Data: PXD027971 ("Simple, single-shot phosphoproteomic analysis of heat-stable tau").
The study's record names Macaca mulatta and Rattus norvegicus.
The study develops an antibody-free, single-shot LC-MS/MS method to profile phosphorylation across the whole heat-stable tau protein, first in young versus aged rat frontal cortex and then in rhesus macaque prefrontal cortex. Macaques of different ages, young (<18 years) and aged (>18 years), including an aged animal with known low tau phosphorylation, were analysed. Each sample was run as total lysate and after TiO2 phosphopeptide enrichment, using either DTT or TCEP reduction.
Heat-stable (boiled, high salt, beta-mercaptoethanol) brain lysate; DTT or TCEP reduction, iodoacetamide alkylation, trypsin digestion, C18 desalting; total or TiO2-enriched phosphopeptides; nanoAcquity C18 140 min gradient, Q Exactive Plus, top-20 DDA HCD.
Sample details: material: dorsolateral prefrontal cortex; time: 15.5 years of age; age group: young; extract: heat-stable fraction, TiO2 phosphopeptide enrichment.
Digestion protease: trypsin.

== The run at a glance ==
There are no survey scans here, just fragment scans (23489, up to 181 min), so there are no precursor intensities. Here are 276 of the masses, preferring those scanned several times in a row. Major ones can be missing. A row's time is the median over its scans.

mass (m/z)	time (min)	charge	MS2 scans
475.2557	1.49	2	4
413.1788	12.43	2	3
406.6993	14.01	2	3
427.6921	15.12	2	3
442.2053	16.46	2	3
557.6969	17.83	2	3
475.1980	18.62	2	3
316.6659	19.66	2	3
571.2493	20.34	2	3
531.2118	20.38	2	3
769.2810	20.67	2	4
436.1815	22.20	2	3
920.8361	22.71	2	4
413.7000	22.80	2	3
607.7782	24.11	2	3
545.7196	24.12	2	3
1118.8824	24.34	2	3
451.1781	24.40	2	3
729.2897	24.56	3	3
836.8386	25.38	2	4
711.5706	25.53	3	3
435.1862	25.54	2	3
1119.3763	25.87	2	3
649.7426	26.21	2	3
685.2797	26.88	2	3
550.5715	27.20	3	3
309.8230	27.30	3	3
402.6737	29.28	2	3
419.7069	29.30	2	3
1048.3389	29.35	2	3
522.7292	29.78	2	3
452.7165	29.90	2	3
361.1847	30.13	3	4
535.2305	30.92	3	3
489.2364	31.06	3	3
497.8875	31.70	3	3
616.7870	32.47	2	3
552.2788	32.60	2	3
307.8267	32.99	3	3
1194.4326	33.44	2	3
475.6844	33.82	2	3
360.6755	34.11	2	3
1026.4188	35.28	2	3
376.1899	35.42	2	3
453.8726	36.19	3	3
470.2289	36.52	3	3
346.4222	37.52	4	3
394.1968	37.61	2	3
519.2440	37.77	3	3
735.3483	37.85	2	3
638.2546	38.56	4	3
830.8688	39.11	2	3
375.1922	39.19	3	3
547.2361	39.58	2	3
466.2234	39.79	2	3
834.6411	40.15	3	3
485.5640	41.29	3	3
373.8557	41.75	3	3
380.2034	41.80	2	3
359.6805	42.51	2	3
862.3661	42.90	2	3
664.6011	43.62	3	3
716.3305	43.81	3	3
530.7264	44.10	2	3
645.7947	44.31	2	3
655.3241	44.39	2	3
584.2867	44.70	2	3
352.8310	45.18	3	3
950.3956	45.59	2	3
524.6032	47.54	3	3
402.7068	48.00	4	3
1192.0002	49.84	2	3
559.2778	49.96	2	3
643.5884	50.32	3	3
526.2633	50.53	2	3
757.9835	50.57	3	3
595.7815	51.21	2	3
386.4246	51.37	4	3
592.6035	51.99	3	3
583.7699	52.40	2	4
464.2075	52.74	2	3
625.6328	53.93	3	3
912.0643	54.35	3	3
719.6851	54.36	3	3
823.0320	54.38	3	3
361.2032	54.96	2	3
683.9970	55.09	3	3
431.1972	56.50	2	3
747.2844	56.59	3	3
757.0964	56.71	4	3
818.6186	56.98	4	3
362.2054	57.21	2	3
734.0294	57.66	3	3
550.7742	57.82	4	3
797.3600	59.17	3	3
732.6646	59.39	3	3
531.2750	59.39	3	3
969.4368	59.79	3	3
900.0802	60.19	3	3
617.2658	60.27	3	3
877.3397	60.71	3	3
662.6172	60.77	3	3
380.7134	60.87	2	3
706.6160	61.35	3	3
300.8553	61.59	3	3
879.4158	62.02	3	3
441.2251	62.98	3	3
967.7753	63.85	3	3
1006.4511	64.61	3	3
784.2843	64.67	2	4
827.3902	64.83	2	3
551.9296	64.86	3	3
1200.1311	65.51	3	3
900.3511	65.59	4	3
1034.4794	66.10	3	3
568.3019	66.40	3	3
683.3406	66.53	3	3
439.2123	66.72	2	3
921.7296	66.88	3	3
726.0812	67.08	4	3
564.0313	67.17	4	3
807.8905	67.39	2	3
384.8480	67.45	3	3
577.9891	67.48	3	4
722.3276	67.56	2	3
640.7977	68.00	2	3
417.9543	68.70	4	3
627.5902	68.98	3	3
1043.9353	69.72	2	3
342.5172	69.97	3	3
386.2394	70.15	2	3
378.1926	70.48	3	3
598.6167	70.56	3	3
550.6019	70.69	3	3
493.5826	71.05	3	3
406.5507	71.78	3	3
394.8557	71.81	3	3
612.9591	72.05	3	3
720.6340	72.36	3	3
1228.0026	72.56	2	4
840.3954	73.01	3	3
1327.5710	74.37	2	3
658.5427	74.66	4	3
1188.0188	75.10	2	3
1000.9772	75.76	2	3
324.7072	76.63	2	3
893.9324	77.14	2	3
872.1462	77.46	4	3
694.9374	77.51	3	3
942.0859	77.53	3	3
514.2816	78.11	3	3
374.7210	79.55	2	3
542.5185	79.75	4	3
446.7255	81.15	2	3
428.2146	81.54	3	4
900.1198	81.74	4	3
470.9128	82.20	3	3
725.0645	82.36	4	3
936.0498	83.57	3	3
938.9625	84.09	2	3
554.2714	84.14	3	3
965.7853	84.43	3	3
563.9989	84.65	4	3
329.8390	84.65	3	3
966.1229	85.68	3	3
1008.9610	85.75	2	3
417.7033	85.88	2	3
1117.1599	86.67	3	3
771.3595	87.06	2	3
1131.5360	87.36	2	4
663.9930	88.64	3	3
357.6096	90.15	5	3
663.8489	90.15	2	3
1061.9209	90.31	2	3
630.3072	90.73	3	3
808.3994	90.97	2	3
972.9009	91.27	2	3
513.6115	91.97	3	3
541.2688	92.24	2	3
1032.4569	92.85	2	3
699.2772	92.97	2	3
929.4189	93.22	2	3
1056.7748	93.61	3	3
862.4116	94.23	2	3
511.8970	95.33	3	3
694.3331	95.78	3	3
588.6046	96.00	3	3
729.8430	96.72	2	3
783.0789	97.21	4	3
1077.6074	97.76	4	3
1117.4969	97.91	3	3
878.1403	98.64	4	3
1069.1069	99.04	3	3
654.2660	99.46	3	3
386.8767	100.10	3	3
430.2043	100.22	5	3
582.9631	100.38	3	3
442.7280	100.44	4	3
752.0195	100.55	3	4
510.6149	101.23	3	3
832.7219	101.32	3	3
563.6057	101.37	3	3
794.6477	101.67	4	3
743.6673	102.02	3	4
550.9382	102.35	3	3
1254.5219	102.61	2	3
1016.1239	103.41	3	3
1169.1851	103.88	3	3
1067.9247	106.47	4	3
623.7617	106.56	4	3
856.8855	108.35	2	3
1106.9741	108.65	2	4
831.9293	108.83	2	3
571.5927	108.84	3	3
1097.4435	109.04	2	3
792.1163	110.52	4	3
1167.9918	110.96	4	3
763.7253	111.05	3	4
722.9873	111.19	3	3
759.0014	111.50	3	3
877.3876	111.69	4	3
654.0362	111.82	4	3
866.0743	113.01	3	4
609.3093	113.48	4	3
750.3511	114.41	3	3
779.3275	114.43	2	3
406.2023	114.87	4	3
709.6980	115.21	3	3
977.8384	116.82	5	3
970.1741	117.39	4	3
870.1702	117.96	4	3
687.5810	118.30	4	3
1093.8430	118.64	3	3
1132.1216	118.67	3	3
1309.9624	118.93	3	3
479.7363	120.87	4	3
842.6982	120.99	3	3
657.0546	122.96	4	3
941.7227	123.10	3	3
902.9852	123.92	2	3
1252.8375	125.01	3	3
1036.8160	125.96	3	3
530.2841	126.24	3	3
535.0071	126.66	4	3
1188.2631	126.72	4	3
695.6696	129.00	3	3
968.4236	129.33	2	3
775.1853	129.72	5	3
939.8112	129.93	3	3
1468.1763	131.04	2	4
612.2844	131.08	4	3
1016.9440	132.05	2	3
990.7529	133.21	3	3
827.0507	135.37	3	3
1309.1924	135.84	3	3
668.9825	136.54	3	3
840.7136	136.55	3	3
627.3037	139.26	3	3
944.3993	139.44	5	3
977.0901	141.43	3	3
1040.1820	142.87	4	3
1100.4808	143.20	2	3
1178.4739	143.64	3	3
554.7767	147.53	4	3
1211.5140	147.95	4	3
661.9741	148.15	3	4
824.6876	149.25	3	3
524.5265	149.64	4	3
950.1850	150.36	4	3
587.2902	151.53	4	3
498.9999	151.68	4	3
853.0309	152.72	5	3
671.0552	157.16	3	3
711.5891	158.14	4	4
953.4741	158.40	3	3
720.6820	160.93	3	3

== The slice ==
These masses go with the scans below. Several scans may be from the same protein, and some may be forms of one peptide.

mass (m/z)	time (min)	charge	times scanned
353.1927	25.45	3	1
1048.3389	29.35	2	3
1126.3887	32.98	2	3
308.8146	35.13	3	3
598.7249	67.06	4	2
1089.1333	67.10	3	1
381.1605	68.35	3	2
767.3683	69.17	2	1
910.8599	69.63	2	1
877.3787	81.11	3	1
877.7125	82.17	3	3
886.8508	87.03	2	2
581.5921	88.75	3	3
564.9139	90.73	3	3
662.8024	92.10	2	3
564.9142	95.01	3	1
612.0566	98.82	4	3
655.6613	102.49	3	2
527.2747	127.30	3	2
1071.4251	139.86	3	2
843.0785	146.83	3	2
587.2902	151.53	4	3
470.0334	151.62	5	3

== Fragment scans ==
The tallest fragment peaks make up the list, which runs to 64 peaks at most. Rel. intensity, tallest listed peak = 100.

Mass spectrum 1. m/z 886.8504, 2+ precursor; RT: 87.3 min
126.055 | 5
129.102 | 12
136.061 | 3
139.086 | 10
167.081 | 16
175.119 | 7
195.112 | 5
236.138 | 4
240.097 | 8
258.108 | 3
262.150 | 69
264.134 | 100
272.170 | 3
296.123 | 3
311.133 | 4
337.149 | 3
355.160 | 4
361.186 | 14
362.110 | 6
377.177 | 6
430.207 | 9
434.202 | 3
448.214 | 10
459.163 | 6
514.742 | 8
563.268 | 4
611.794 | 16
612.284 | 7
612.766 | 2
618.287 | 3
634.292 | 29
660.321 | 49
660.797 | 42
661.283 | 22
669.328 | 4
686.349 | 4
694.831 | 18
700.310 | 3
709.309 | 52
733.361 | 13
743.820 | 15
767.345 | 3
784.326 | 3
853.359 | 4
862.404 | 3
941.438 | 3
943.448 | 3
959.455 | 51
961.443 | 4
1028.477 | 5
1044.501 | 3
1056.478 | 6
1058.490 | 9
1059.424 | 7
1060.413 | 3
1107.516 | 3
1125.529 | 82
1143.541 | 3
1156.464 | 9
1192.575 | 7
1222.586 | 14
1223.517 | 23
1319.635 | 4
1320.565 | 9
Peak annotations: 175.12 is y1 | 262.15 is y2 | 377.18 is y3 | 448.21 is y4 | 634.29 is y5 | 733.36 is y6 | 862.40 is y7 | 959.46 is y8 | 1223.52 is y10 | 1320.57 is y11 | 709.31 is y12^2+ | 430.21 is y4-H2O | 941.44 is y8-H2O | 1028.48 is y9-H3PO4 | 514.74 is y9-H3PO4^2+ | 1125.53 is y10-H3PO4 | 563.27 is y10-H3PO4^2+ | 1222.59 is y11-H3PO4 | 611.79 is y11-H3PO4^2+ | 1319.64 is y12-H3PO4 | 660.32 is y12-H3PO4^2+ | 700.31 is y12-H2O^2+ | 743.82 is y13-H3PO4^2+ | 258.11 is b3-H3PO4 | 355.16 is b4-H3PO4 | 195.11 is internal PP | 362.11 is internal S(ph)PP | 459.16 is internal S(ph)PPP
Peptide matches:
#1 STS(ph)PPPS(ph)PEVWADSR (prob. 0.95)

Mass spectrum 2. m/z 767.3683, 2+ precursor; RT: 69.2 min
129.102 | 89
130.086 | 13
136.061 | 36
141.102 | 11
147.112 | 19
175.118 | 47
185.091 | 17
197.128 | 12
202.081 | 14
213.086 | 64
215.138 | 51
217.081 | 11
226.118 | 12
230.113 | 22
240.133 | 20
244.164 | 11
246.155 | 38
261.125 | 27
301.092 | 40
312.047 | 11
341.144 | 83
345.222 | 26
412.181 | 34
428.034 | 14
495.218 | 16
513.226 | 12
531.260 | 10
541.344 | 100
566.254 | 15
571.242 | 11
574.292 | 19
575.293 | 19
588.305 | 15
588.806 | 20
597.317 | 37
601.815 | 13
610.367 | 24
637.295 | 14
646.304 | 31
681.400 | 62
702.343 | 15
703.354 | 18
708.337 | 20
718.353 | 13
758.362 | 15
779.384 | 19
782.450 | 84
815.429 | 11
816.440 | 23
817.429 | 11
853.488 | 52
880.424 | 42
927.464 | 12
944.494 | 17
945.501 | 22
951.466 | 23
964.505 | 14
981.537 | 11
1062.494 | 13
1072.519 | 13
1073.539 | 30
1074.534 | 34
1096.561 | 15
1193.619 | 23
Peak annotations: 175.12 is y1 | 246.16 is y2 | 345.22 is y3 | 541.34 is y5 | 708.34 is y6 | 779.38 is y7 | 880.42 is y8 | 951.47 is y9 | 646.30 is y12^2+ | 610.37 is y6-H3PO4 | 681.40 is y7-H3PO4 | 782.45 is y8-H3PO4 | 853.49 is y9-H3PO4 | 981.54 is y10-H3PO4 | 1062.49 is y10-NH3 | 531.26 is y10-H2O^2+ | 1096.56 is y11-H3PO4 | 1193.62 is y12-H3PO4 | 597.32 is y12-H3PO4^2+ | 566.25 is b5-NH3 | 215.14 is a2 | 758.36 is parent-H2O^2+ | 185.09 is internal PD-CO | 197.13 is internal PV | 213.09 is internal PD | 341.14 is internal PDQ | 412.18 is internal PDQA | 513.23 is internal PDQAT
Peptide matches:
#1 ELPDQATAS(ph)PVVAR (prob. 0.99)

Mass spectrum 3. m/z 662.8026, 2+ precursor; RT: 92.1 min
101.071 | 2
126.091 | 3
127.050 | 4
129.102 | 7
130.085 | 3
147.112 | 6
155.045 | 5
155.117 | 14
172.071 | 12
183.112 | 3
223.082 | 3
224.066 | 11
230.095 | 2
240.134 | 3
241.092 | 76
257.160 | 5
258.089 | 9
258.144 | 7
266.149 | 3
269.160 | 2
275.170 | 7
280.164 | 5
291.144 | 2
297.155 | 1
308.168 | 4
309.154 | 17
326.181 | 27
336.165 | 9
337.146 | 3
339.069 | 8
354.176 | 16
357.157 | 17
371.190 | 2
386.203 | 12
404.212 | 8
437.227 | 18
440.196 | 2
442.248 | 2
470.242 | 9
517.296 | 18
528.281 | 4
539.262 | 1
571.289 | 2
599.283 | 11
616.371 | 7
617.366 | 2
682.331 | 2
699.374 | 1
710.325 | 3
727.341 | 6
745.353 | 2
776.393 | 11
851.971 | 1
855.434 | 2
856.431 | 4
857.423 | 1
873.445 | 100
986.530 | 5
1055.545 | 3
Peak annotations: 147.11 is y1 | 275.17 is y2 | 404.21 is y3 | 517.30 is y4 | 776.39 is y6 | 873.45 is y7 | 437.23 is y7^2+ | 986.53 is y8 | 172.07 is b2 | 339.07 is b3 | 129.10 is y1-H2O | 130.09 is y1-NH3 | 257.16 is y2-H2O | 258.14 is y2-NH3 | 386.20 is y3-H2O | 855.43 is y7-H2O | 1055.55 is y9-H3PO4 | 528.28 is y9-H3PO4^2+ | 155.05 is b2-NH3 | 241.09 is b3-H3PO4 | 354.18 is b4-H3PO4 | 710.33 is b7-H3PO4 | 230.10 is internal PC(cam)-CO | 258.09 is internal PC(cam) | 357.16 is internal PC(cam)V | 371.19 is internal LEQ | 470.24 is internal LPC(cam)V | 599.28 is internal PC(cam)VLE | 727.34 is internal PC(cam)VLEQ | 101.07 is Imm-Q
Peptide matches:
#1 GNS(ph)LPC(cam)VLEQK (prob. 0.99)

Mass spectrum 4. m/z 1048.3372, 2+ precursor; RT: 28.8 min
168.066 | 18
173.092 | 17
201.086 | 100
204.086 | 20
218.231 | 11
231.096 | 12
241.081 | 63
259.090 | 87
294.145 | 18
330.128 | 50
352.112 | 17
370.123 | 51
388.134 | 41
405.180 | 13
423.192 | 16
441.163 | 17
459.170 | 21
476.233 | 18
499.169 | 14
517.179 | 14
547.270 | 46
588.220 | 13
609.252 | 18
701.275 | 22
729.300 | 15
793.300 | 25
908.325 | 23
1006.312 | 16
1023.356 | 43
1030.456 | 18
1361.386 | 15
Peak annotations: 294.15 is y2 | 423.19 is y3 | 609.25 is y5 | 1006.31 is y8 | 201.09 is b2 | 330.13 is b3 | 459.17 is b4 | 588.22 is b5 | 405.18 is y3-H2O | 793.30 is y7-H3PO4 | 908.33 is y8-H3PO4 | 1023.36 is y9-H3PO4 | 1361.39 is y11-H2O | 441.16 is b4-H2O | 173.09 is a2 | 231.10 is internal EE-CO | 241.08 is internal EE-H2O | 259.09 is internal EE | 370.12 is internal EEE-H2O | 388.13 is internal EEE | 517.18 is internal EEEE
Peptide matches:
#1 AEEEEEEEDDDS(ph)GEEM(ox)K (prob. 0.99)

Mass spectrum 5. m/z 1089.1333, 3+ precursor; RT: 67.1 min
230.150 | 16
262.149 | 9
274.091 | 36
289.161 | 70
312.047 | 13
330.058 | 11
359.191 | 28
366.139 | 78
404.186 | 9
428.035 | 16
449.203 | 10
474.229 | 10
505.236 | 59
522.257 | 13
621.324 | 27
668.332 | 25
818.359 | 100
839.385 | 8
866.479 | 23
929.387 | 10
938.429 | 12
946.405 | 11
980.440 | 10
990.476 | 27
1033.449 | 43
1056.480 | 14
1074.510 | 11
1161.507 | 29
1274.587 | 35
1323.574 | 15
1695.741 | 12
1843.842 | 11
Peak annotations: 289.16 is y3 | 404.19 is y4 | 505.24 is y5 | 818.36 is y8 | 946.41 is y9 | 1033.45 is y10 | 1161.51 is y11 | 1274.59 is y12 | 230.15 is b2 | 359.19 is b3 | 522.26 is b4 | 621.32 is b5 | 929.39 is y9-NH3 | 980.44 is y18-H3PO4^2+
Peptide matches:
#1 TKEYVSNDAAQS(ph)DDEEKLQSQPTDTDGGR as its M+1 isotope (prob. 0.55)
#2 TKEYVS(ph)NDAAQSDDEEKLQSQPTDTDGGR as its M+1 isotope (prob. 0.30)

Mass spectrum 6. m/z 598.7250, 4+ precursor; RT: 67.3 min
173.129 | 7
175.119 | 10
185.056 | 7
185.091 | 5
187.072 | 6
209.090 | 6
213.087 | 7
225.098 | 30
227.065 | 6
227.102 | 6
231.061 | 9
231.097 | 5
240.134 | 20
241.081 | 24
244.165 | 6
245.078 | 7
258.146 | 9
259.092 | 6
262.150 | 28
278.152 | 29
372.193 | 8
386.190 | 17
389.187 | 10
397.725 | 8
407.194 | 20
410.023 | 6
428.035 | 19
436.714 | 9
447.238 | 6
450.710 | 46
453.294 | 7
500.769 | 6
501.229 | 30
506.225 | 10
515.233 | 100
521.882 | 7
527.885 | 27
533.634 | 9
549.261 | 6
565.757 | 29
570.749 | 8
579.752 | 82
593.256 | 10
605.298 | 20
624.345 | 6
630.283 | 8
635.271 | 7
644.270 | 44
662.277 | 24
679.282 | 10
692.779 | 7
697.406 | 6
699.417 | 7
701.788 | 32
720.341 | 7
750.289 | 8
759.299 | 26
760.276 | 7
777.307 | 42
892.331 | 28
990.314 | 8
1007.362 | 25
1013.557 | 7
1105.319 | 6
Peak annotations: 278.15 is y2 | 407.19 is y3 | 593.26 is y5 | 990.31 is y8 | 386.19 is b6^2+ | 450.71 is b7^2+ | 515.23 is b8^2+ | 579.75 is b9^2+ | 644.27 is b10^2+ | 701.79 is b11^2+ | 759.30 is b12^2+ | 389.19 is y3-H2O | 662.28 is y6-H3PO4 | 777.31 is y7-H3PO4 | 892.33 is y8-H3PO4 | 1007.36 is y9-H3PO4 | 506.23 is b8-H2O^2+ | 570.75 is b9-H2O^2+ | 635.27 is b10-H2O^2+ | 692.78 is b11-H2O^2+ | 750.29 is b12-H2O^2+ | 187.07 is internal GE | 227.07 is internal ED-H2O | 231.06 is internal DD | 231.10 is internal EE-CO | 241.08 is internal EE-H2O | 245.08 is internal ED | 259.09 is internal EE
Peptide matches:
#1 RRAEEEEEEEDDDS(ph)GEEMK (prob. 0.99)

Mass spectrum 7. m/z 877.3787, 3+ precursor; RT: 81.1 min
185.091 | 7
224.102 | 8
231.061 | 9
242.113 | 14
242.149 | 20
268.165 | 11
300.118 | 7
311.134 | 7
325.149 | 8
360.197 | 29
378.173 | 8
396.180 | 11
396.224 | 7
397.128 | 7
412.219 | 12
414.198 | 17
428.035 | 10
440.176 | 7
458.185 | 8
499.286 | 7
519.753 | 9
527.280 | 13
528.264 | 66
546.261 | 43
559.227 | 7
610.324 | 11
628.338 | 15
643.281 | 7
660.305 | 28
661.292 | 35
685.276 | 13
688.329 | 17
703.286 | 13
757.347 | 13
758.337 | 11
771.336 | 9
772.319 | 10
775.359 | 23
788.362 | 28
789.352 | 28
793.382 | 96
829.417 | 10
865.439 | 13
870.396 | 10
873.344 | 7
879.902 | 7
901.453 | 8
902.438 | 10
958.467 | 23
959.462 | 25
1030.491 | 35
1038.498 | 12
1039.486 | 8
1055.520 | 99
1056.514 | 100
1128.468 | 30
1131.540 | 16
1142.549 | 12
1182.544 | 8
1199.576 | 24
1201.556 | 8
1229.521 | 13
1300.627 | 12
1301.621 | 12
Peak annotations: 360.20 is y3 | 546.26 is y5 | 660.31 is y6 | 788.36 is y7 | 901.45 is y8 | 958.47 is y9 | 1055.52 is y10 | 528.26 is y10^2+ | 1142.55 is y11 | 1199.58 is y12 | 1300.63 is y13 | 242.15 is b2 | 873.34 is b7 | 643.28 is y6-NH3 | 771.34 is y7-NH3 | 1038.50 is y10-NH3 | 519.75 is y10-NH3^2+ | 1182.54 is y12-NH3 | 870.40 is y18-H2O^2+ | 412.22 is b4-H2O | 688.33 is b6-H2O | 775.36 is b7-H3PO4 | 185.09 is internal PS | 224.10 is internal PSG-H2O | 242.11 is internal PSG | 268.17 is internal PGL | 396.22 is internal PGLQ | 458.19 is internal PSGSE | 959.46 is y9 isotope | 1301.62 is y13 isotope
Peptide matches:
#1 LQSTEFS(ph)PSGSETGSPGLQNGEGQR (prob. 0.25)
#2 LQS(ph)TEFSPSGSETGSPGLQNGEGQR (prob. 0.20)
#3 LQSTEFSPSGS(ph)ETGSPGLQNGEGQR (prob. 0.15)
#4 LQSTEFSPS(ph)GSETGSPGLQNGEGQR (prob. 0.15)

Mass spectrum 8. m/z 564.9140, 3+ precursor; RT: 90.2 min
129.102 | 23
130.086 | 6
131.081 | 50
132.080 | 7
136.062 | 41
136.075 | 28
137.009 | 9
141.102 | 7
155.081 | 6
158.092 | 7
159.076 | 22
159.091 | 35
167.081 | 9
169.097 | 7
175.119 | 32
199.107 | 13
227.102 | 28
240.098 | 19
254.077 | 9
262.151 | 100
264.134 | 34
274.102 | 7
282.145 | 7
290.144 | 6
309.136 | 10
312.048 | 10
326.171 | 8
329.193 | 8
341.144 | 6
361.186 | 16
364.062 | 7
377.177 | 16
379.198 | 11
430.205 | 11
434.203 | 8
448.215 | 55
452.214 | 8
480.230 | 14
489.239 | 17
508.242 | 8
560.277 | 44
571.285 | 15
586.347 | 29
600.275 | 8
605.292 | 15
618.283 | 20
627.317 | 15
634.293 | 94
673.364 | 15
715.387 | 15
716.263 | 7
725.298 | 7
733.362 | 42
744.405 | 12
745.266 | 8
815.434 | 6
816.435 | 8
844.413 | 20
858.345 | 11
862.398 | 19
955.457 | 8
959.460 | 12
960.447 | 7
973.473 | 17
Relative to scan 1, this peptide measures about 79.97 Da lighter. The peaks in common include that scan's y1, y2, y3, y4, y5, y6, y7 and y8.
Peak annotations: 175.12 is y1 | 262.15 is y2 | 377.18 is y3 | 448.22 is y4 | 634.29 is y5 | 733.36 is y6 | 862.40 is y7 | 959.46 is y8 | 480.23 is y8^2+ | 158.09 is y1-NH3 | 430.21 is y4-H2O | 309.14 is y5-NH3^2+ | 452.21 is b5-H3PO4 | 716.26 is b7-H2O | 264.13 is internal PPS-H2O | 274.10 is internal ADS | 282.15 is internal PPS | 326.17 is internal PEV | 379.20 is internal PPPS | 508.24 is internal PPSPE | 605.29 is internal PPPSPE | 159.09 is Imm-W
Peptide matches:
#1 STS(ph)PPPSPEVWADSR (prob. 0.60)
#2 S(ph)TSPPPSPEVWADSR (prob. 0.15)
#3 ST(ph)SPPPSPEVWADSR (prob. 0.10)
#4 STSPPPS(ph)PEVWADSR (prob. 0.10)

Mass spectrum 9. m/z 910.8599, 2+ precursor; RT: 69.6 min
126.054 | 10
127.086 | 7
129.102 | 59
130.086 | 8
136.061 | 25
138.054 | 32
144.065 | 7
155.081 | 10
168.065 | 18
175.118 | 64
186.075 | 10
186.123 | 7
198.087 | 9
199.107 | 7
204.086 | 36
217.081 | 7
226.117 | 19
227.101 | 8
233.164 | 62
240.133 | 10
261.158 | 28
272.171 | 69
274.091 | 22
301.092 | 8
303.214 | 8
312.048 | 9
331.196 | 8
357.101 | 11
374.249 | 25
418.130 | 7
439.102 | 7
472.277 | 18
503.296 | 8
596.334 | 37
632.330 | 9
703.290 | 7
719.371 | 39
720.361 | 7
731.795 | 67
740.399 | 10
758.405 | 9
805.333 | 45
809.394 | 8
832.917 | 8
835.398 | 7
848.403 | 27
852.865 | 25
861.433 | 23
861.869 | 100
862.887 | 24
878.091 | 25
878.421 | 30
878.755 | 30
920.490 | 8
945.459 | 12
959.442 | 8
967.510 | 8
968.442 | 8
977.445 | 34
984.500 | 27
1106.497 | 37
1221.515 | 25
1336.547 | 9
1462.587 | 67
Peak annotations: 175.12 is y1 | 303.21 is y2 | 374.25 is y3 | 503.30 is y4 | 632.33 is y5 | 719.37 is y6 | 848.40 is y7 | 977.45 is y8 | 1106.50 is y9 | 1221.52 is y10 | 1336.55 is y11 | 261.16 is b2 | 959.44 is y8-H2O | 703.29 is y12-H3PO4^2+ | 1462.59 is y13-H3PO4 | 731.80 is y13-H3PO4^2+ | 805.33 is y14-H3PO4^2+ | 233.16 is a2 | 861.87 is parent-H3PO4^2+ | 217.08 is internal ES
Peptide matches:
#1 LFGS(ph)DDEEESEEAKR (prob. 0.99)

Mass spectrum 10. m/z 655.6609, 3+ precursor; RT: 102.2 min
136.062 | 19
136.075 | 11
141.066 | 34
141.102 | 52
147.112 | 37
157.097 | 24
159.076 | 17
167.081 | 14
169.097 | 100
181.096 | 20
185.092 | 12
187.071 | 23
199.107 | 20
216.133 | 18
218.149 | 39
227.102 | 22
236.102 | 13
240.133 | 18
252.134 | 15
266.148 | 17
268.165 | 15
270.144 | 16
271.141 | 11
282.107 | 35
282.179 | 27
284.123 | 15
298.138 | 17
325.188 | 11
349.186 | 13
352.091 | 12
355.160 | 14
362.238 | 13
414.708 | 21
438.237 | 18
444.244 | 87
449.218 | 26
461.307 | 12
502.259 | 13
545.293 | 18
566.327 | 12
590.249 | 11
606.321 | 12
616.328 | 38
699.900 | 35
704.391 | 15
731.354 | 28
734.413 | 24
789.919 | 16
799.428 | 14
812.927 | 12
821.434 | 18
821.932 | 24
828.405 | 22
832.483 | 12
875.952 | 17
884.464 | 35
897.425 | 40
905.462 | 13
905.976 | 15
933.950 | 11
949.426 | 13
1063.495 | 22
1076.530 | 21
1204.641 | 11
Peak annotations: 147.11 is y1 | 362.24 is y3 | 461.31 is y4 | 704.39 is y6 | 832.48 is y7 | 699.90 is y12^2+ | 157.10 is b2 | 271.14 is b3 | 734.41 is y13-H3PO4^2+ | 884.46 is y16-H3PO4^2+
Peptide matches:
#1 VGNES(ph)PVQELKQDVSKK (prob. 0.99)

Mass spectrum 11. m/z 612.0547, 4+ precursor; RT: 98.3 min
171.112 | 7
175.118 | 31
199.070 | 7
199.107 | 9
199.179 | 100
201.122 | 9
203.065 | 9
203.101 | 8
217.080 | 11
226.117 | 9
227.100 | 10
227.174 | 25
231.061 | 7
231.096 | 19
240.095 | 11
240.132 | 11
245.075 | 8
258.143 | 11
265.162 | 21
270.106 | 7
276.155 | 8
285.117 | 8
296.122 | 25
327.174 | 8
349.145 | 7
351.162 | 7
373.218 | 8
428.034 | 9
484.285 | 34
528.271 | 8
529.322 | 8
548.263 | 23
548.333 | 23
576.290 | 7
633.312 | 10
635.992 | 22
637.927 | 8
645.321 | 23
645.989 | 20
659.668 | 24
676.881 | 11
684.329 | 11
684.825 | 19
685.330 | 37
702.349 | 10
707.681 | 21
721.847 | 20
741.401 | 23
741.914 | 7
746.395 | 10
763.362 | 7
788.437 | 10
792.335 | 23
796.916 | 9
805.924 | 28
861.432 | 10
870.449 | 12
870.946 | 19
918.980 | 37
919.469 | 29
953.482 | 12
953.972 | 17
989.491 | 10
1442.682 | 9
Peak annotations: 175.12 is y1 | 373.22 is y3 | 529.32 is y4 | 265.16 is y4^2+ | 484.29 is y8^2+ | 548.33 is y9^2+ | 676.88 is y11^2+ | 741.40 is y12^2+ | 805.92 is y13^2+ | 870.45 is y14^2+ | 227.17 is b2 | 796.92 is y13-H2O^2+ | 861.43 is y14-H2O^2+ | 953.48 is y16-H3PO4^2+ | 199.18 is a2 | 240.13 is internal LGS-H2O | 258.14 is internal LGS | 870.95 is y14^2+ isotope
Peptide matches:
#1 ILGSAS(ph)PEEEQEKPILDRPTR (prob. 0.95)

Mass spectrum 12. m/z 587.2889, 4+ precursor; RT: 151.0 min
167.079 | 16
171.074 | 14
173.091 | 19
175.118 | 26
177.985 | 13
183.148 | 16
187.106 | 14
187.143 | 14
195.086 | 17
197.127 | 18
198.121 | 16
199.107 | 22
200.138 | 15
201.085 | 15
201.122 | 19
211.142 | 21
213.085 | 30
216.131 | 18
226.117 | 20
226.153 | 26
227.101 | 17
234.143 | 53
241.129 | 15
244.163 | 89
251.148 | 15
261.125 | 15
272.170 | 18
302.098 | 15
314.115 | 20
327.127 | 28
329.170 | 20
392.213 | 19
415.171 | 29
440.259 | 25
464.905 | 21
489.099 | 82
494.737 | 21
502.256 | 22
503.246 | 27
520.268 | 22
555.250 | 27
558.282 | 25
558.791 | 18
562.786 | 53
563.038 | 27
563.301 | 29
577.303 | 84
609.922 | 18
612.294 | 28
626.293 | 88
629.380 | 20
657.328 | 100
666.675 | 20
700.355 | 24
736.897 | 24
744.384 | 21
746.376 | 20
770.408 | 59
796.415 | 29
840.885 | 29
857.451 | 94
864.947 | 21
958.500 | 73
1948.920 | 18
Peak annotations: 234.14 is y2 | 392.21 is y4 | 520.27 is y5 | 657.33 is y6 | 329.17 is y6^2+ | 770.41 is y7 | 857.45 is y8 | 958.50 is y9 | 626.29 is b10^2+ | 216.13 is y2-H2O | 502.26 is y5-H2O | 503.25 is y5-NH3 | 241.13 is b2-NH3 | 440.26 is b4-H3PO4 | 577.30 is b10-H3PO4^2+ | 796.42 is b14-H3PO4^2+ | 864.95 is b15-H3PO4^2+ | 562.79 is parent-H3PO4^4+ | 183.15 is internal LP-CO | 199.11 is internal TP | 201.12 is internal SL | 211.14 is internal LP | 213.09 is internal PD | 251.15 is internal LH | 563.04 is parent-H3PO4^4+ isotope
Peptide matches:
#1 TRS(ph)LPDRTPFHTSLHQGTSK (prob. 0.55)
#2 T(ph)RSLPDRTPFHTSLHQGTSK (prob. 0.20)
#3 TRSLPDRT(ph)PFHTSLHQGTSK (prob. 0.15)

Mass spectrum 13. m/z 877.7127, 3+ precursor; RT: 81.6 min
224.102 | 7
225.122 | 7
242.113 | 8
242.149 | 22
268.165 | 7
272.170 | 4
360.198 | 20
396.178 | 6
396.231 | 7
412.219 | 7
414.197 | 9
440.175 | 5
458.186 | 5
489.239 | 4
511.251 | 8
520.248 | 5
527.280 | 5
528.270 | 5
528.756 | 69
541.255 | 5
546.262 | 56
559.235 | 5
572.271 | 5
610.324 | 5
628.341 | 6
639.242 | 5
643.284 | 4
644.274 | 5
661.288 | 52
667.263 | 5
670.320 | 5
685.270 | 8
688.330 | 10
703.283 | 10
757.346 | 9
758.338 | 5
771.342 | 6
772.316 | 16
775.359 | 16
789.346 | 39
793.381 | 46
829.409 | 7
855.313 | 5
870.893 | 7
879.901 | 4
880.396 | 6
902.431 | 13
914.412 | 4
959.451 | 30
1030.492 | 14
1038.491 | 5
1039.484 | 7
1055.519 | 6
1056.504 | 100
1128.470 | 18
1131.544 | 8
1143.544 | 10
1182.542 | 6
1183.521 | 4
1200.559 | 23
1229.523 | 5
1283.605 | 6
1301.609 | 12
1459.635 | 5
Peak annotations: 360.20 is y3 | 489.24 is y4 | 546.26 is y5 | 661.29 is y6 | 789.35 is y7 | 902.43 is y8 | 959.45 is y9 | 1056.50 is y10 | 528.76 is y10^2+ | 1143.54 is y11 | 572.27 is y11^2+ | 1200.56 is y12 | 1301.61 is y13 | 879.90 is y18^2+ | 242.15 is b2 | 639.24 is b5 | 643.28 is y6-H2O | 771.34 is y7-H2O | 772.32 is y7-NH3 | 1038.49 is y10-H2O | 1039.48 is y10-NH3 | 1182.54 is y12-H2O | 1183.52 is y12-NH3 | 1283.61 is y13-H2O | 870.89 is y18-H2O^2+ | 914.41 is y19-H2O^2+ | 225.12 is b2-NH3 | 412.22 is b4-H3PO4 | 541.26 is b5-H3PO4 | 688.33 is b6-H3PO4 | 775.36 is b7-H3PO4 | 224.10 is internal PSG-H2O | 242.11 is internal PSG | 268.17 is internal PGL | 414.20 is internal GLQN(deam) | 458.19 is internal PSGSE | 511.25 is internal PGLQN(deam) | 559.24 is internal PSGSET | 880.40 is y18^2+ isotope
Peptide matches:
#1 LQST(ph)EFSPSGSETGSPGLQN(deam)GEGQR (prob. 0.90)

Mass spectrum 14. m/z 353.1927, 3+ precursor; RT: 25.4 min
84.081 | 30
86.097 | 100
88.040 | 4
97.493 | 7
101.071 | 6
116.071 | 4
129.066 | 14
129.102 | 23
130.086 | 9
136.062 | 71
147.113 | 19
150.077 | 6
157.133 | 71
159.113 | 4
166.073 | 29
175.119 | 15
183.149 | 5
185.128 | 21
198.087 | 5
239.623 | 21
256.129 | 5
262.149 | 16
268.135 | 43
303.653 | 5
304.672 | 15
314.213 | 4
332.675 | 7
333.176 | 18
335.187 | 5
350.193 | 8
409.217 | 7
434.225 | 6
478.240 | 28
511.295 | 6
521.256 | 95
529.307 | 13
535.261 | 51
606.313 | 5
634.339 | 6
Peak annotations: 175.12 is y1 | 478.24 is y4 | 239.62 is y4^2+ | 535.26 is y5 | 268.14 is y5^2+ | 303.65 is y6^2+ | 262.15 is b5^2+ | 332.68 is b7-NH3^2+ | 84.08 is Imm-K-NH3
Peptide matches:
#1 SKVHAGTMAR (prob. 0.80)

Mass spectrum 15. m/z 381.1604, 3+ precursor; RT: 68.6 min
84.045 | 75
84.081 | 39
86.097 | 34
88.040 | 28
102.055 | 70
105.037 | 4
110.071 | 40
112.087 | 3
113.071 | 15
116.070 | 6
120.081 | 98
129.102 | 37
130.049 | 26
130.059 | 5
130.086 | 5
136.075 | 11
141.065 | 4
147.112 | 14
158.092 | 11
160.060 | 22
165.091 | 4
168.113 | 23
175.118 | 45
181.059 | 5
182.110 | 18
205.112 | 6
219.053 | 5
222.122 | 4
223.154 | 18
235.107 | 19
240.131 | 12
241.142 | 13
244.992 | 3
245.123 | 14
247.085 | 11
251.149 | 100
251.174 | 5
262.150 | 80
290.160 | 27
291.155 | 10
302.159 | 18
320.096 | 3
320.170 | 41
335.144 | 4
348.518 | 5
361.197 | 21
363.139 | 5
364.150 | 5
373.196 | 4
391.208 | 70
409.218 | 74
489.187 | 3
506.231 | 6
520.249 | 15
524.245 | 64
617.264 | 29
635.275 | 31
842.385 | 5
Peak annotations: 175.12 is y1 | 262.15 is y2 | 409.22 is y3 | 205.11 is y3^2+ | 524.25 is y4 | 251.15 is b2 | 489.19 is b4 | 158.09 is y1-NH3 | 245.12 is y2-NH3 | 506.23 is y4-H2O | 320.17 is b3-H3PO4 | 391.21 is b4-H3PO4 | 520.25 is b5-H3PO4 | 635.28 is b6-H3PO4 | 223.15 is a2 | 235.11 is internal FS | 84.05 is Imm-E-H2O | 86.10 is Imm-L/I | 88.04 is Imm-D | 102.06 is Imm-E | 110.07 is Imm-H | 112.09 is Imm-R-NH3 | 120.08 is Imm-F
Peptide matches:
#1 HLS(ph)AEDFSR (prob. 0.99)

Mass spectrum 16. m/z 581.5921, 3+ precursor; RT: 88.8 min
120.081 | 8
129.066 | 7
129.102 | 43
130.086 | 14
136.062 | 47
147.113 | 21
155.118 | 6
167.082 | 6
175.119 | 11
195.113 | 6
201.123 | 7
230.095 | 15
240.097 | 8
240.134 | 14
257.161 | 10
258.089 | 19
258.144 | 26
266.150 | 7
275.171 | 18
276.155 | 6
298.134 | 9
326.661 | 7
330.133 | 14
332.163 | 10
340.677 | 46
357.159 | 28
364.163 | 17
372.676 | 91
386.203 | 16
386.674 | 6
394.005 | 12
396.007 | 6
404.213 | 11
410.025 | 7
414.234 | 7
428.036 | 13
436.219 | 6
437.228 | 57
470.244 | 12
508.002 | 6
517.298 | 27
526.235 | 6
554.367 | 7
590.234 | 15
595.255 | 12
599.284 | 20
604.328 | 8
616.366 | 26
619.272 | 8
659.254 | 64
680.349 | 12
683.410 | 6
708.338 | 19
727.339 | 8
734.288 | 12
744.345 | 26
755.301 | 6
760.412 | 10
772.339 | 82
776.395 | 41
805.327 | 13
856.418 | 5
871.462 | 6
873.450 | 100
Against scan 3, this peptide measures about 418.16 Da heavier. Shared peaks include scan 3's y1, y2, y3, y4, y6, y7 and y7^2+. Shifted by that mass: scan 3's b2 to 590.23 (b5 here).
Peak annotations: 147.11 is y1 | 275.17 is y2 | 404.21 is y3 | 517.30 is y4 | 616.37 is y5 | 776.40 is y6 | 873.45 is y7 | 437.23 is y7^2+ | 590.23 is b5 | 129.10 is y1-H2O | 130.09 is y1-NH3 | 257.16 is y2-H2O | 258.14 is y2-NH3 | 386.20 is y3-H2O | 856.42 is y7-NH3 | 526.24 is b5-CH4SO | 659.25 is b6-H3PO4 | 330.13 is b6-H3PO4^2+ | 772.34 is b7-H3PO4 | 386.67 is b7-H3PO4^2+ | 230.10 is internal PC(cam)-CO | 258.09 is internal PC(cam) | 357.16 is internal PC(cam)V | 470.24 is internal LPC(cam)V | 599.28 is internal PC(cam)VLE | 727.34 is internal PC(cam)VLEQ
Peptide matches:
#1 M(ox)DRGNS(ph)LPC(cam)VLEQK (prob. 0.99)

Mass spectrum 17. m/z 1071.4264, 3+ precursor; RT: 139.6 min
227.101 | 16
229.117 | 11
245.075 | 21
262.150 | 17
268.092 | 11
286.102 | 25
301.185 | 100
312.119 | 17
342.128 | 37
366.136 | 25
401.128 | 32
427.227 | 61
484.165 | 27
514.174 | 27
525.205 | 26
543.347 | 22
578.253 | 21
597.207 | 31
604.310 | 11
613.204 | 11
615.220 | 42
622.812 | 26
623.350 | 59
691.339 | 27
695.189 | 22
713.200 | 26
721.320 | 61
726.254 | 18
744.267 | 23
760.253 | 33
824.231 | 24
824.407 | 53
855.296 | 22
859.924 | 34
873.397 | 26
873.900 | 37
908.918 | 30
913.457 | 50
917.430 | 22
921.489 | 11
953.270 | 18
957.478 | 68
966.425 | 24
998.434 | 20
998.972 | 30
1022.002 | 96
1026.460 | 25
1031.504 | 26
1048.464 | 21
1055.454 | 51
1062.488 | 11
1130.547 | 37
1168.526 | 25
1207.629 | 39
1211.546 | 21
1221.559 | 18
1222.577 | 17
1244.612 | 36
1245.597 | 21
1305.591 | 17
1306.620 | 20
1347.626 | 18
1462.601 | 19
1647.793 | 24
Peak annotations: 301.19 is y3 | 525.21 is y5 | 721.32 is y7 | 998.43 is y10 | 1055.45 is y11 | 1168.53 is y12 | 1305.59 is y13 | 873.40 is y17^2+ | 908.92 is y18^2+ | 966.43 is y19^2+ | 713.20 is b6 | 427.23 is y5-H3PO4 | 623.35 is y7-H3PO4 | 957.48 is y11-H3PO4 | 1207.63 is y13-H3PO4 | 604.31 is y13-H3PO4^2+ | 1647.79 is y17-H3PO4 | 824.41 is y17-H3PO4^2+ | 859.92 is y18-H3PO4^2+ | 917.43 is y19-H3PO4^2+ | 998.97 is y20-H3PO4^2+ | 312.12 is b3-H3PO4 | 514.17 is b5-H3PO4 | 615.22 is b6-H3PO4 | 695.19 is b6-H2O | 744.27 is b7-H3PO4 | 824.23 is b7-H2O | 953.27 is b8-H2O | 227.10 is internal PE | 245.08 is internal ED | 342.13 is internal PED | 578.25 is internal PEDVH | 691.34 is internal PEDVHL | 873.90 is y17^2+ isotope
Peptide matches:
#1 (ac)-AS(ph)ESDTEEFYDAPEDVHLGGGYPVGS(ph)PGK (prob. 0.50)
#2 (ac)-ASES(ph)DTEEFYDAPEDVHLGGGYPVGS(ph)PGK (prob. 0.45)

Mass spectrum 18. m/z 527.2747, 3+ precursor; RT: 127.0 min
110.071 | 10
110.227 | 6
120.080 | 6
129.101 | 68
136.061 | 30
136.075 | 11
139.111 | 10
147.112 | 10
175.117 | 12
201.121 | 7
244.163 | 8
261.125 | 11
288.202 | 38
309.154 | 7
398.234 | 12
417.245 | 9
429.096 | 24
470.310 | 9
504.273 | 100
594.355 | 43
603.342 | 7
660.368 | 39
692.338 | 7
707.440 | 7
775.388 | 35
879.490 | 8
Peak annotations: 175.12 is y1 | 288.20 is y2 | 417.25 is y3 | 504.27 is y4 | 603.34 is y5 | 660.37 is y6 | 775.39 is y7 | 692.34 is b6 | 398.23 is b4-H3PO4 | 594.36 is b6-H3PO4 | 707.44 is b7-H3PO4 | 879.49 is b9-H3PO4
Peptide matches:
#1 SKLS(ph)PVLDGVSELR (prob. 0.70)
#2 S(ph)KLSPVLDGVSELR (prob. 0.30)

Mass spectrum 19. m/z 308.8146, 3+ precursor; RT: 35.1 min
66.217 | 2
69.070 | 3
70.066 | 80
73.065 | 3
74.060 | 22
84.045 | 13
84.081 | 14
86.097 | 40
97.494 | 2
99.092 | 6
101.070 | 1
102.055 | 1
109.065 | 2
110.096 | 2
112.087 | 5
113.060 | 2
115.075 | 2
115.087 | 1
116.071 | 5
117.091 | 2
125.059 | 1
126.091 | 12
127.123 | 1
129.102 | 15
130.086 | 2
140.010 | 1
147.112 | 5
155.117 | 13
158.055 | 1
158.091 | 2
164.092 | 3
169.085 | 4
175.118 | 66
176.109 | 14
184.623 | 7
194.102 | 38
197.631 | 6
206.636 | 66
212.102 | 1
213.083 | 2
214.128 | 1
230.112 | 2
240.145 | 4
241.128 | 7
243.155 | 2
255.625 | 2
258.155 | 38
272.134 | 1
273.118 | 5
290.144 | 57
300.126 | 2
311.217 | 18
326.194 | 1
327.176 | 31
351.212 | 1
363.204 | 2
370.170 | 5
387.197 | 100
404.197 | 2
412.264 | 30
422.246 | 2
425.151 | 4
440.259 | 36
Peak annotations: 175.12 is y1 | 290.14 is y2 | 387.20 is y3 | 194.10 is y3^2+ | 258.16 is b2 | 425.15 is b3 | 158.09 is y1-NH3 | 272.13 is y2-H2O | 273.12 is y2-NH3 | 370.17 is y3-NH3 | 363.20 is y6-H3PO4^2+ | 240.15 is b2-H2O | 241.13 is b2-NH3 | 327.18 is b3-H3PO4 | 164.09 is b3-H3PO4^2+ | 440.26 is b4-H3PO4 | 74.06 is a1 | 70.07 is Imm-P | 86.10 is Imm-L/I | 112.09 is Imm-R-NH3
Peptide matches:
#1 TRS(ph)LPDR (prob. 0.99)

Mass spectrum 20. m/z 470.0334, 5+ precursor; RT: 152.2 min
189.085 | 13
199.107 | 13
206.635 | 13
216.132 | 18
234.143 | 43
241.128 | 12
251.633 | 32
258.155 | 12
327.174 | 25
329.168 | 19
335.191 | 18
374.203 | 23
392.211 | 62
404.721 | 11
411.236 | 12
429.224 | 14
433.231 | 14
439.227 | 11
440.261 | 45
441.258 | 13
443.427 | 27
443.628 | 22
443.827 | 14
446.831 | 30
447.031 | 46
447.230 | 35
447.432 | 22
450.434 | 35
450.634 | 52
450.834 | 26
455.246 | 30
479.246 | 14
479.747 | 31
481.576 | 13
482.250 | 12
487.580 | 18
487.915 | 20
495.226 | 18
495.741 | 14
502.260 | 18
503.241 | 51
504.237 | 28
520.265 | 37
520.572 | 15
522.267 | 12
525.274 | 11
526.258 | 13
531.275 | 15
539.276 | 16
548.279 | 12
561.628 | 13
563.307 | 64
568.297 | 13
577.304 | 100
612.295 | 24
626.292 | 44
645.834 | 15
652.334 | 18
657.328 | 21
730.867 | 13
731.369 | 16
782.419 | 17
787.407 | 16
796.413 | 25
Peak annotations: 234.14 is y2 | 335.19 is y3 | 392.21 is y4 | 520.27 is y5 | 657.33 is y6 | 329.17 is y6^2+ | 429.22 is y8^2+ | 479.75 is y9^2+ | 548.28 is y10^2+ | 447.23 is y12^3+ | 258.16 is b2 | 504.24 is b8^2+ | 626.29 is b10^2+ | 216.13 is y2-H2O | 374.20 is y4-H2O | 502.26 is y5-H2O | 503.24 is y5-NH3 | 251.63 is y5-H2O^2+ | 539.28 is y10-H2O^2+ | 241.13 is b2-NH3 | 327.17 is b3-H3PO4 | 440.26 is b4-H3PO4 | 652.33 is b6-H3PO4 | 404.72 is b7-H3PO4^2+ | 455.25 is b8-H3PO4^2+ | 495.23 is b8-H2O^2+ | 577.30 is b10-H3PO4^2+ | 645.83 is b11-H3PO4^2+ | 796.41 is b14-H3PO4^2+ | 450.43 is parent-H3PO4^5+ | 189.09 is internal TS | 199.11 is internal TP | 439.23 is internal HTSL | 450.63 is parent-H3PO4^5+ isotope | 450.83 is parent-H3PO4^5+ 2nd isotope
Peptide matches:
#1 TRS(ph)LPDRTPFHTSLHQGTSK (prob. 0.98)

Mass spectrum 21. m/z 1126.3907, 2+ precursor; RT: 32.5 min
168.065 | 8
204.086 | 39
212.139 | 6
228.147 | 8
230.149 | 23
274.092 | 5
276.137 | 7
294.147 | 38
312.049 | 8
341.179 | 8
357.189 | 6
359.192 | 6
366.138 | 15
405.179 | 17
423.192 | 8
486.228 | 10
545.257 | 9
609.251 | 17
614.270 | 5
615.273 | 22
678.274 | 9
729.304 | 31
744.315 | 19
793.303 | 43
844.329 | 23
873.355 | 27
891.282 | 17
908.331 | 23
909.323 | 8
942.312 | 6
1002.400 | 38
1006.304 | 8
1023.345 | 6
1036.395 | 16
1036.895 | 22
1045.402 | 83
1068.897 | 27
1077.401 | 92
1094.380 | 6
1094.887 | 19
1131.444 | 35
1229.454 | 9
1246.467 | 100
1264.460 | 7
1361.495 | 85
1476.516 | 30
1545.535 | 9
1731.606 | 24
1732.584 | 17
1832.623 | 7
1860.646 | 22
Compared with scan 4, the neutral mass is about 156.11 Da heavier. The peaks in common include scan 4's y2, y3, y5 and y8. Shifted by that mass: that scan's b2 to 357.19 (b3 here), b3 to 486.23 (b4 here), b4 to 615.27 (b5 here), b5 to 744.32 (b6 here).
Peak annotations: 294.15 is y2 | 423.19 is y3 | 609.25 is y5 | 891.28 is y7 | 1006.30 is y8 | 228.15 is b2 | 357.19 is b3 | 486.23 is b4 | 615.27 is b5 | 744.32 is b6 | 873.36 is b7 | 1002.40 is b8 | 1131.44 is b9 | 1246.47 is b10 | 1361.50 is b11 | 1476.52 is b12 | 230.15 is y2-CH4SO | 276.14 is y2-H2O | 359.19 is y3-CH4SO | 405.18 is y3-H2O | 545.26 is y5-CH4SO | 678.27 is y6-H3PO4 | 793.30 is y7-H3PO4 | 908.33 is y8-H3PO4 | 942.31 is y8-CH4SO | 1023.35 is y9-H3PO4 | 1229.45 is b10-NH3 | 1545.54 is b13-H3PO4 | 1731.61 is b15-H3PO4 | 1860.65 is b16-H3PO4 | 1077.40 is parent-H3PO4^2+
Peptide matches:
#1 RAEEEEEEEDDDS(ph)GEEM(ox)K (prob. 0.99)

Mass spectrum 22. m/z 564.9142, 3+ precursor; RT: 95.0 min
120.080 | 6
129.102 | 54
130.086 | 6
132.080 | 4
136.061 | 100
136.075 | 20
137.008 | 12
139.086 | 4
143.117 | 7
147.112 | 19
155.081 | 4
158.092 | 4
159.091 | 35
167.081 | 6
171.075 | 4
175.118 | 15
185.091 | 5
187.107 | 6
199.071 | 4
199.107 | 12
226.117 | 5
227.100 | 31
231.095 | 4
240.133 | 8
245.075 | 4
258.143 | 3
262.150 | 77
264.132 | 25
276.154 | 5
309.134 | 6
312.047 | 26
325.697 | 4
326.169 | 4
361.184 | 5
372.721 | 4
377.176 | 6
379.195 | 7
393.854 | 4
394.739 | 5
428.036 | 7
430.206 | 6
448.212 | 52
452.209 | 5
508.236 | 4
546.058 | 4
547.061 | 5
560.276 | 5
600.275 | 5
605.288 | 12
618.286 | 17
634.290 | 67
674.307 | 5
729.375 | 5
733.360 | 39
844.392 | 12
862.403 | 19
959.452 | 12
Peak annotations: 175.12 is y1 | 262.15 is y2 | 377.18 is y3 | 448.21 is y4 | 634.29 is y5 | 733.36 is y6 | 862.40 is y7 | 959.45 is y8 | 158.09 is y1-NH3 | 430.21 is y4-H2O | 309.13 is y5-NH3^2+ | 844.39 is y7-H2O | 171.08 is b2-H2O | 452.21 is b5-H3PO4 | 167.08 is internal PS-H2O | 185.09 is internal PS | 199.11 is internal PE-CO | 227.10 is internal PE | 326.17 is internal PEV | 379.20 is internal PPPS | 508.24 is internal PPSPE | 605.29 is internal PPPSPE | 159.09 is Imm-W
Peptide matches:
#1 STS(ph)PPPSPEVWADSR (prob. 0.45)
#2 S(ph)TSPPPSPEVWADSR (prob. 0.20)
#3 STSPPPS(ph)PEVWADSR (prob. 0.15)
#4 ST(ph)SPPPSPEVWADSR (prob. 0.15)

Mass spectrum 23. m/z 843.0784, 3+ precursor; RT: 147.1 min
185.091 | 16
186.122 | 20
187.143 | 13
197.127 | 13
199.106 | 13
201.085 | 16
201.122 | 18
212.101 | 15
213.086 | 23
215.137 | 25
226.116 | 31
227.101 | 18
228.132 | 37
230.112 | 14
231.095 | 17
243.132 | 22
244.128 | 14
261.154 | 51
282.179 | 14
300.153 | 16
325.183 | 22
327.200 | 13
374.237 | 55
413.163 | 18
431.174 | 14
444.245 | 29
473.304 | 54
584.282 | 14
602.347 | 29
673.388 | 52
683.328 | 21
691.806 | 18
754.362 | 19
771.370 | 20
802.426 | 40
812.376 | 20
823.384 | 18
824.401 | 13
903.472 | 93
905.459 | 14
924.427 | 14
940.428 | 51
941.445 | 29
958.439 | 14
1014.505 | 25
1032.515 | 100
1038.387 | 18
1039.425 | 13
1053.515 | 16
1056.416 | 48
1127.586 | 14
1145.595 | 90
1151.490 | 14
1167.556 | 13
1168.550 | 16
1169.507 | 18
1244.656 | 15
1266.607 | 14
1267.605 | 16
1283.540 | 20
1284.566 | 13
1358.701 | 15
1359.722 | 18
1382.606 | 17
Peak annotations: 261.15 is y2 | 374.24 is y3 | 473.30 is y4 | 602.35 is y5 | 673.39 is y6 | 802.43 is y7 | 903.47 is y8 | 1032.52 is y9 | 1145.60 is y10 | 1244.66 is y11 | 1358.70 is y12 | 215.14 is b2 | 444.25 is b4 | 1056.42 is b9 | 1169.51 is b10 | 1283.54 is b11 | 1382.61 is b12 | 244.13 is y2-NH3 | 1014.51 is y9-H2O | 1127.59 is y10-H2O | 197.13 is b2-H2O | 325.18 is b3-H2O | 958.44 is b9-H3PO4 | 1151.49 is b10-H2O | 187.14 is a2 | 201.09 is internal EA | 212.10 is internal TQ-H2O | 213.09 is internal TE-H2O | 228.13 is internal LN | 230.11 is internal TQ | 231.10 is internal TE | 243.13 is internal LE | 300.15 is internal AEV | 327.20 is internal LNV | 431.17 is internal ETEA
Peptide matches:
#1 LTQTSS(ph)TEQLNVLETEAEVLNK (prob. 0.40)
#2 LTQTS(ph)STEQLNVLETEAEVLNK (prob. 0.30)
#3 LTQTSST(ph)EQLNVLETEAEVLNK (prob. 0.20)

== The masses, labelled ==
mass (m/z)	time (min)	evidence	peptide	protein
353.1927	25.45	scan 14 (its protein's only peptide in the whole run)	SKVHAGTMAR (uncertain)	Mcm9, if the peptide is right (rests on one peptide)
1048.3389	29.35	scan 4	AEEEEEEEDDDS(ph)GEEM(ox)K	DMTN
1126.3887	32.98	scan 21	RAEEEEEEEDDDS(ph)GEEM(ox)K	DMTN
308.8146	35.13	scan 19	TRS(ph)LPDR	DMTN
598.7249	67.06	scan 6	RRAEEEEEEEDDDS(ph)GEEMK	DMTN
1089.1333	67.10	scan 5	TKEYVSNDAAQS(ph)DDEEKLQSQPTDTDGGR as its M+1 isotope (site uncertain)	WDR44
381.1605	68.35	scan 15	HLS(ph)AEDFSR	DMTN
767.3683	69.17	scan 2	ELPDQATAS(ph)PVVAR	WDR44
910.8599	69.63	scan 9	LFGS(ph)DDEEESEEAKR	EEF1B2
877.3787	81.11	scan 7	LQSTEFS(ph)PSGSETGSPGLQNGEGQR (only a guess)	DMTN, if the peptide is right
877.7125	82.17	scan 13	LQST(ph)EFSPSGSETGSPGLQN(deam)GEGQR	DMTN
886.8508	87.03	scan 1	STS(ph)PPPS(ph)PEVWADSR	DMTN
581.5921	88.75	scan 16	M(ox)DRGNS(ph)LPC(cam)VLEQK	DMTN
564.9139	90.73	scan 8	STS(ph)PPPSPEVWADSR (site uncertain)	DMTN
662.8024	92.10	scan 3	GNS(ph)LPC(cam)VLEQK	DMTN
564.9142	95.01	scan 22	STS(ph)PPPSPEVWADSR (site uncertain)	DMTN
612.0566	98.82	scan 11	ILGSAS(ph)PEEEQEKPILDRPTR	SUZ domain-containing protein (G7MH48)
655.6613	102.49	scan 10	VGNES(ph)PVQELKQDVSKK	WDR44
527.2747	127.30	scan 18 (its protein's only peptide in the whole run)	SKLS(ph)PVLDGVSELR (site uncertain)	TBR1 (rests on one peptide)
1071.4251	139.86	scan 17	(ac)-AS(ph)ESDTEEFYDAPEDVHLGGGYPVGS(ph)PGK (site uncertain)	WDR44
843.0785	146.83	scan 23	LTQTSS(ph)TEQLNVLETEAEVLNK (site uncertain)	WDR44
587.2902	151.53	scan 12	TRS(ph)LPDRTPFHTSLHQGTSK (site uncertain)	DMTN
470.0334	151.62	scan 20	TRS(ph)LPDRTPFHTSLHQGTSK	DMTN

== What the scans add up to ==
- Scans 1, 3, 4, 6, 8, 12, 13, 15, 16, 19, 20, 21 and 22: 10 peptides of Dematin (DMTN, I0FPW9). These scans cover residues 90-104, 213-231, 267-286, 301-325, 328-341 and 370-378 of its 405 residues. Scan 7 may belong here too.
- Scans 2, 5, 10, 17 and 23: 5 peptides of WD repeat-containing protein 44 (WDR44, H9ZAC9). These scans cover residues 2-30, 46-62, 88-101, 157-178 and 391-419 of its 912 residues.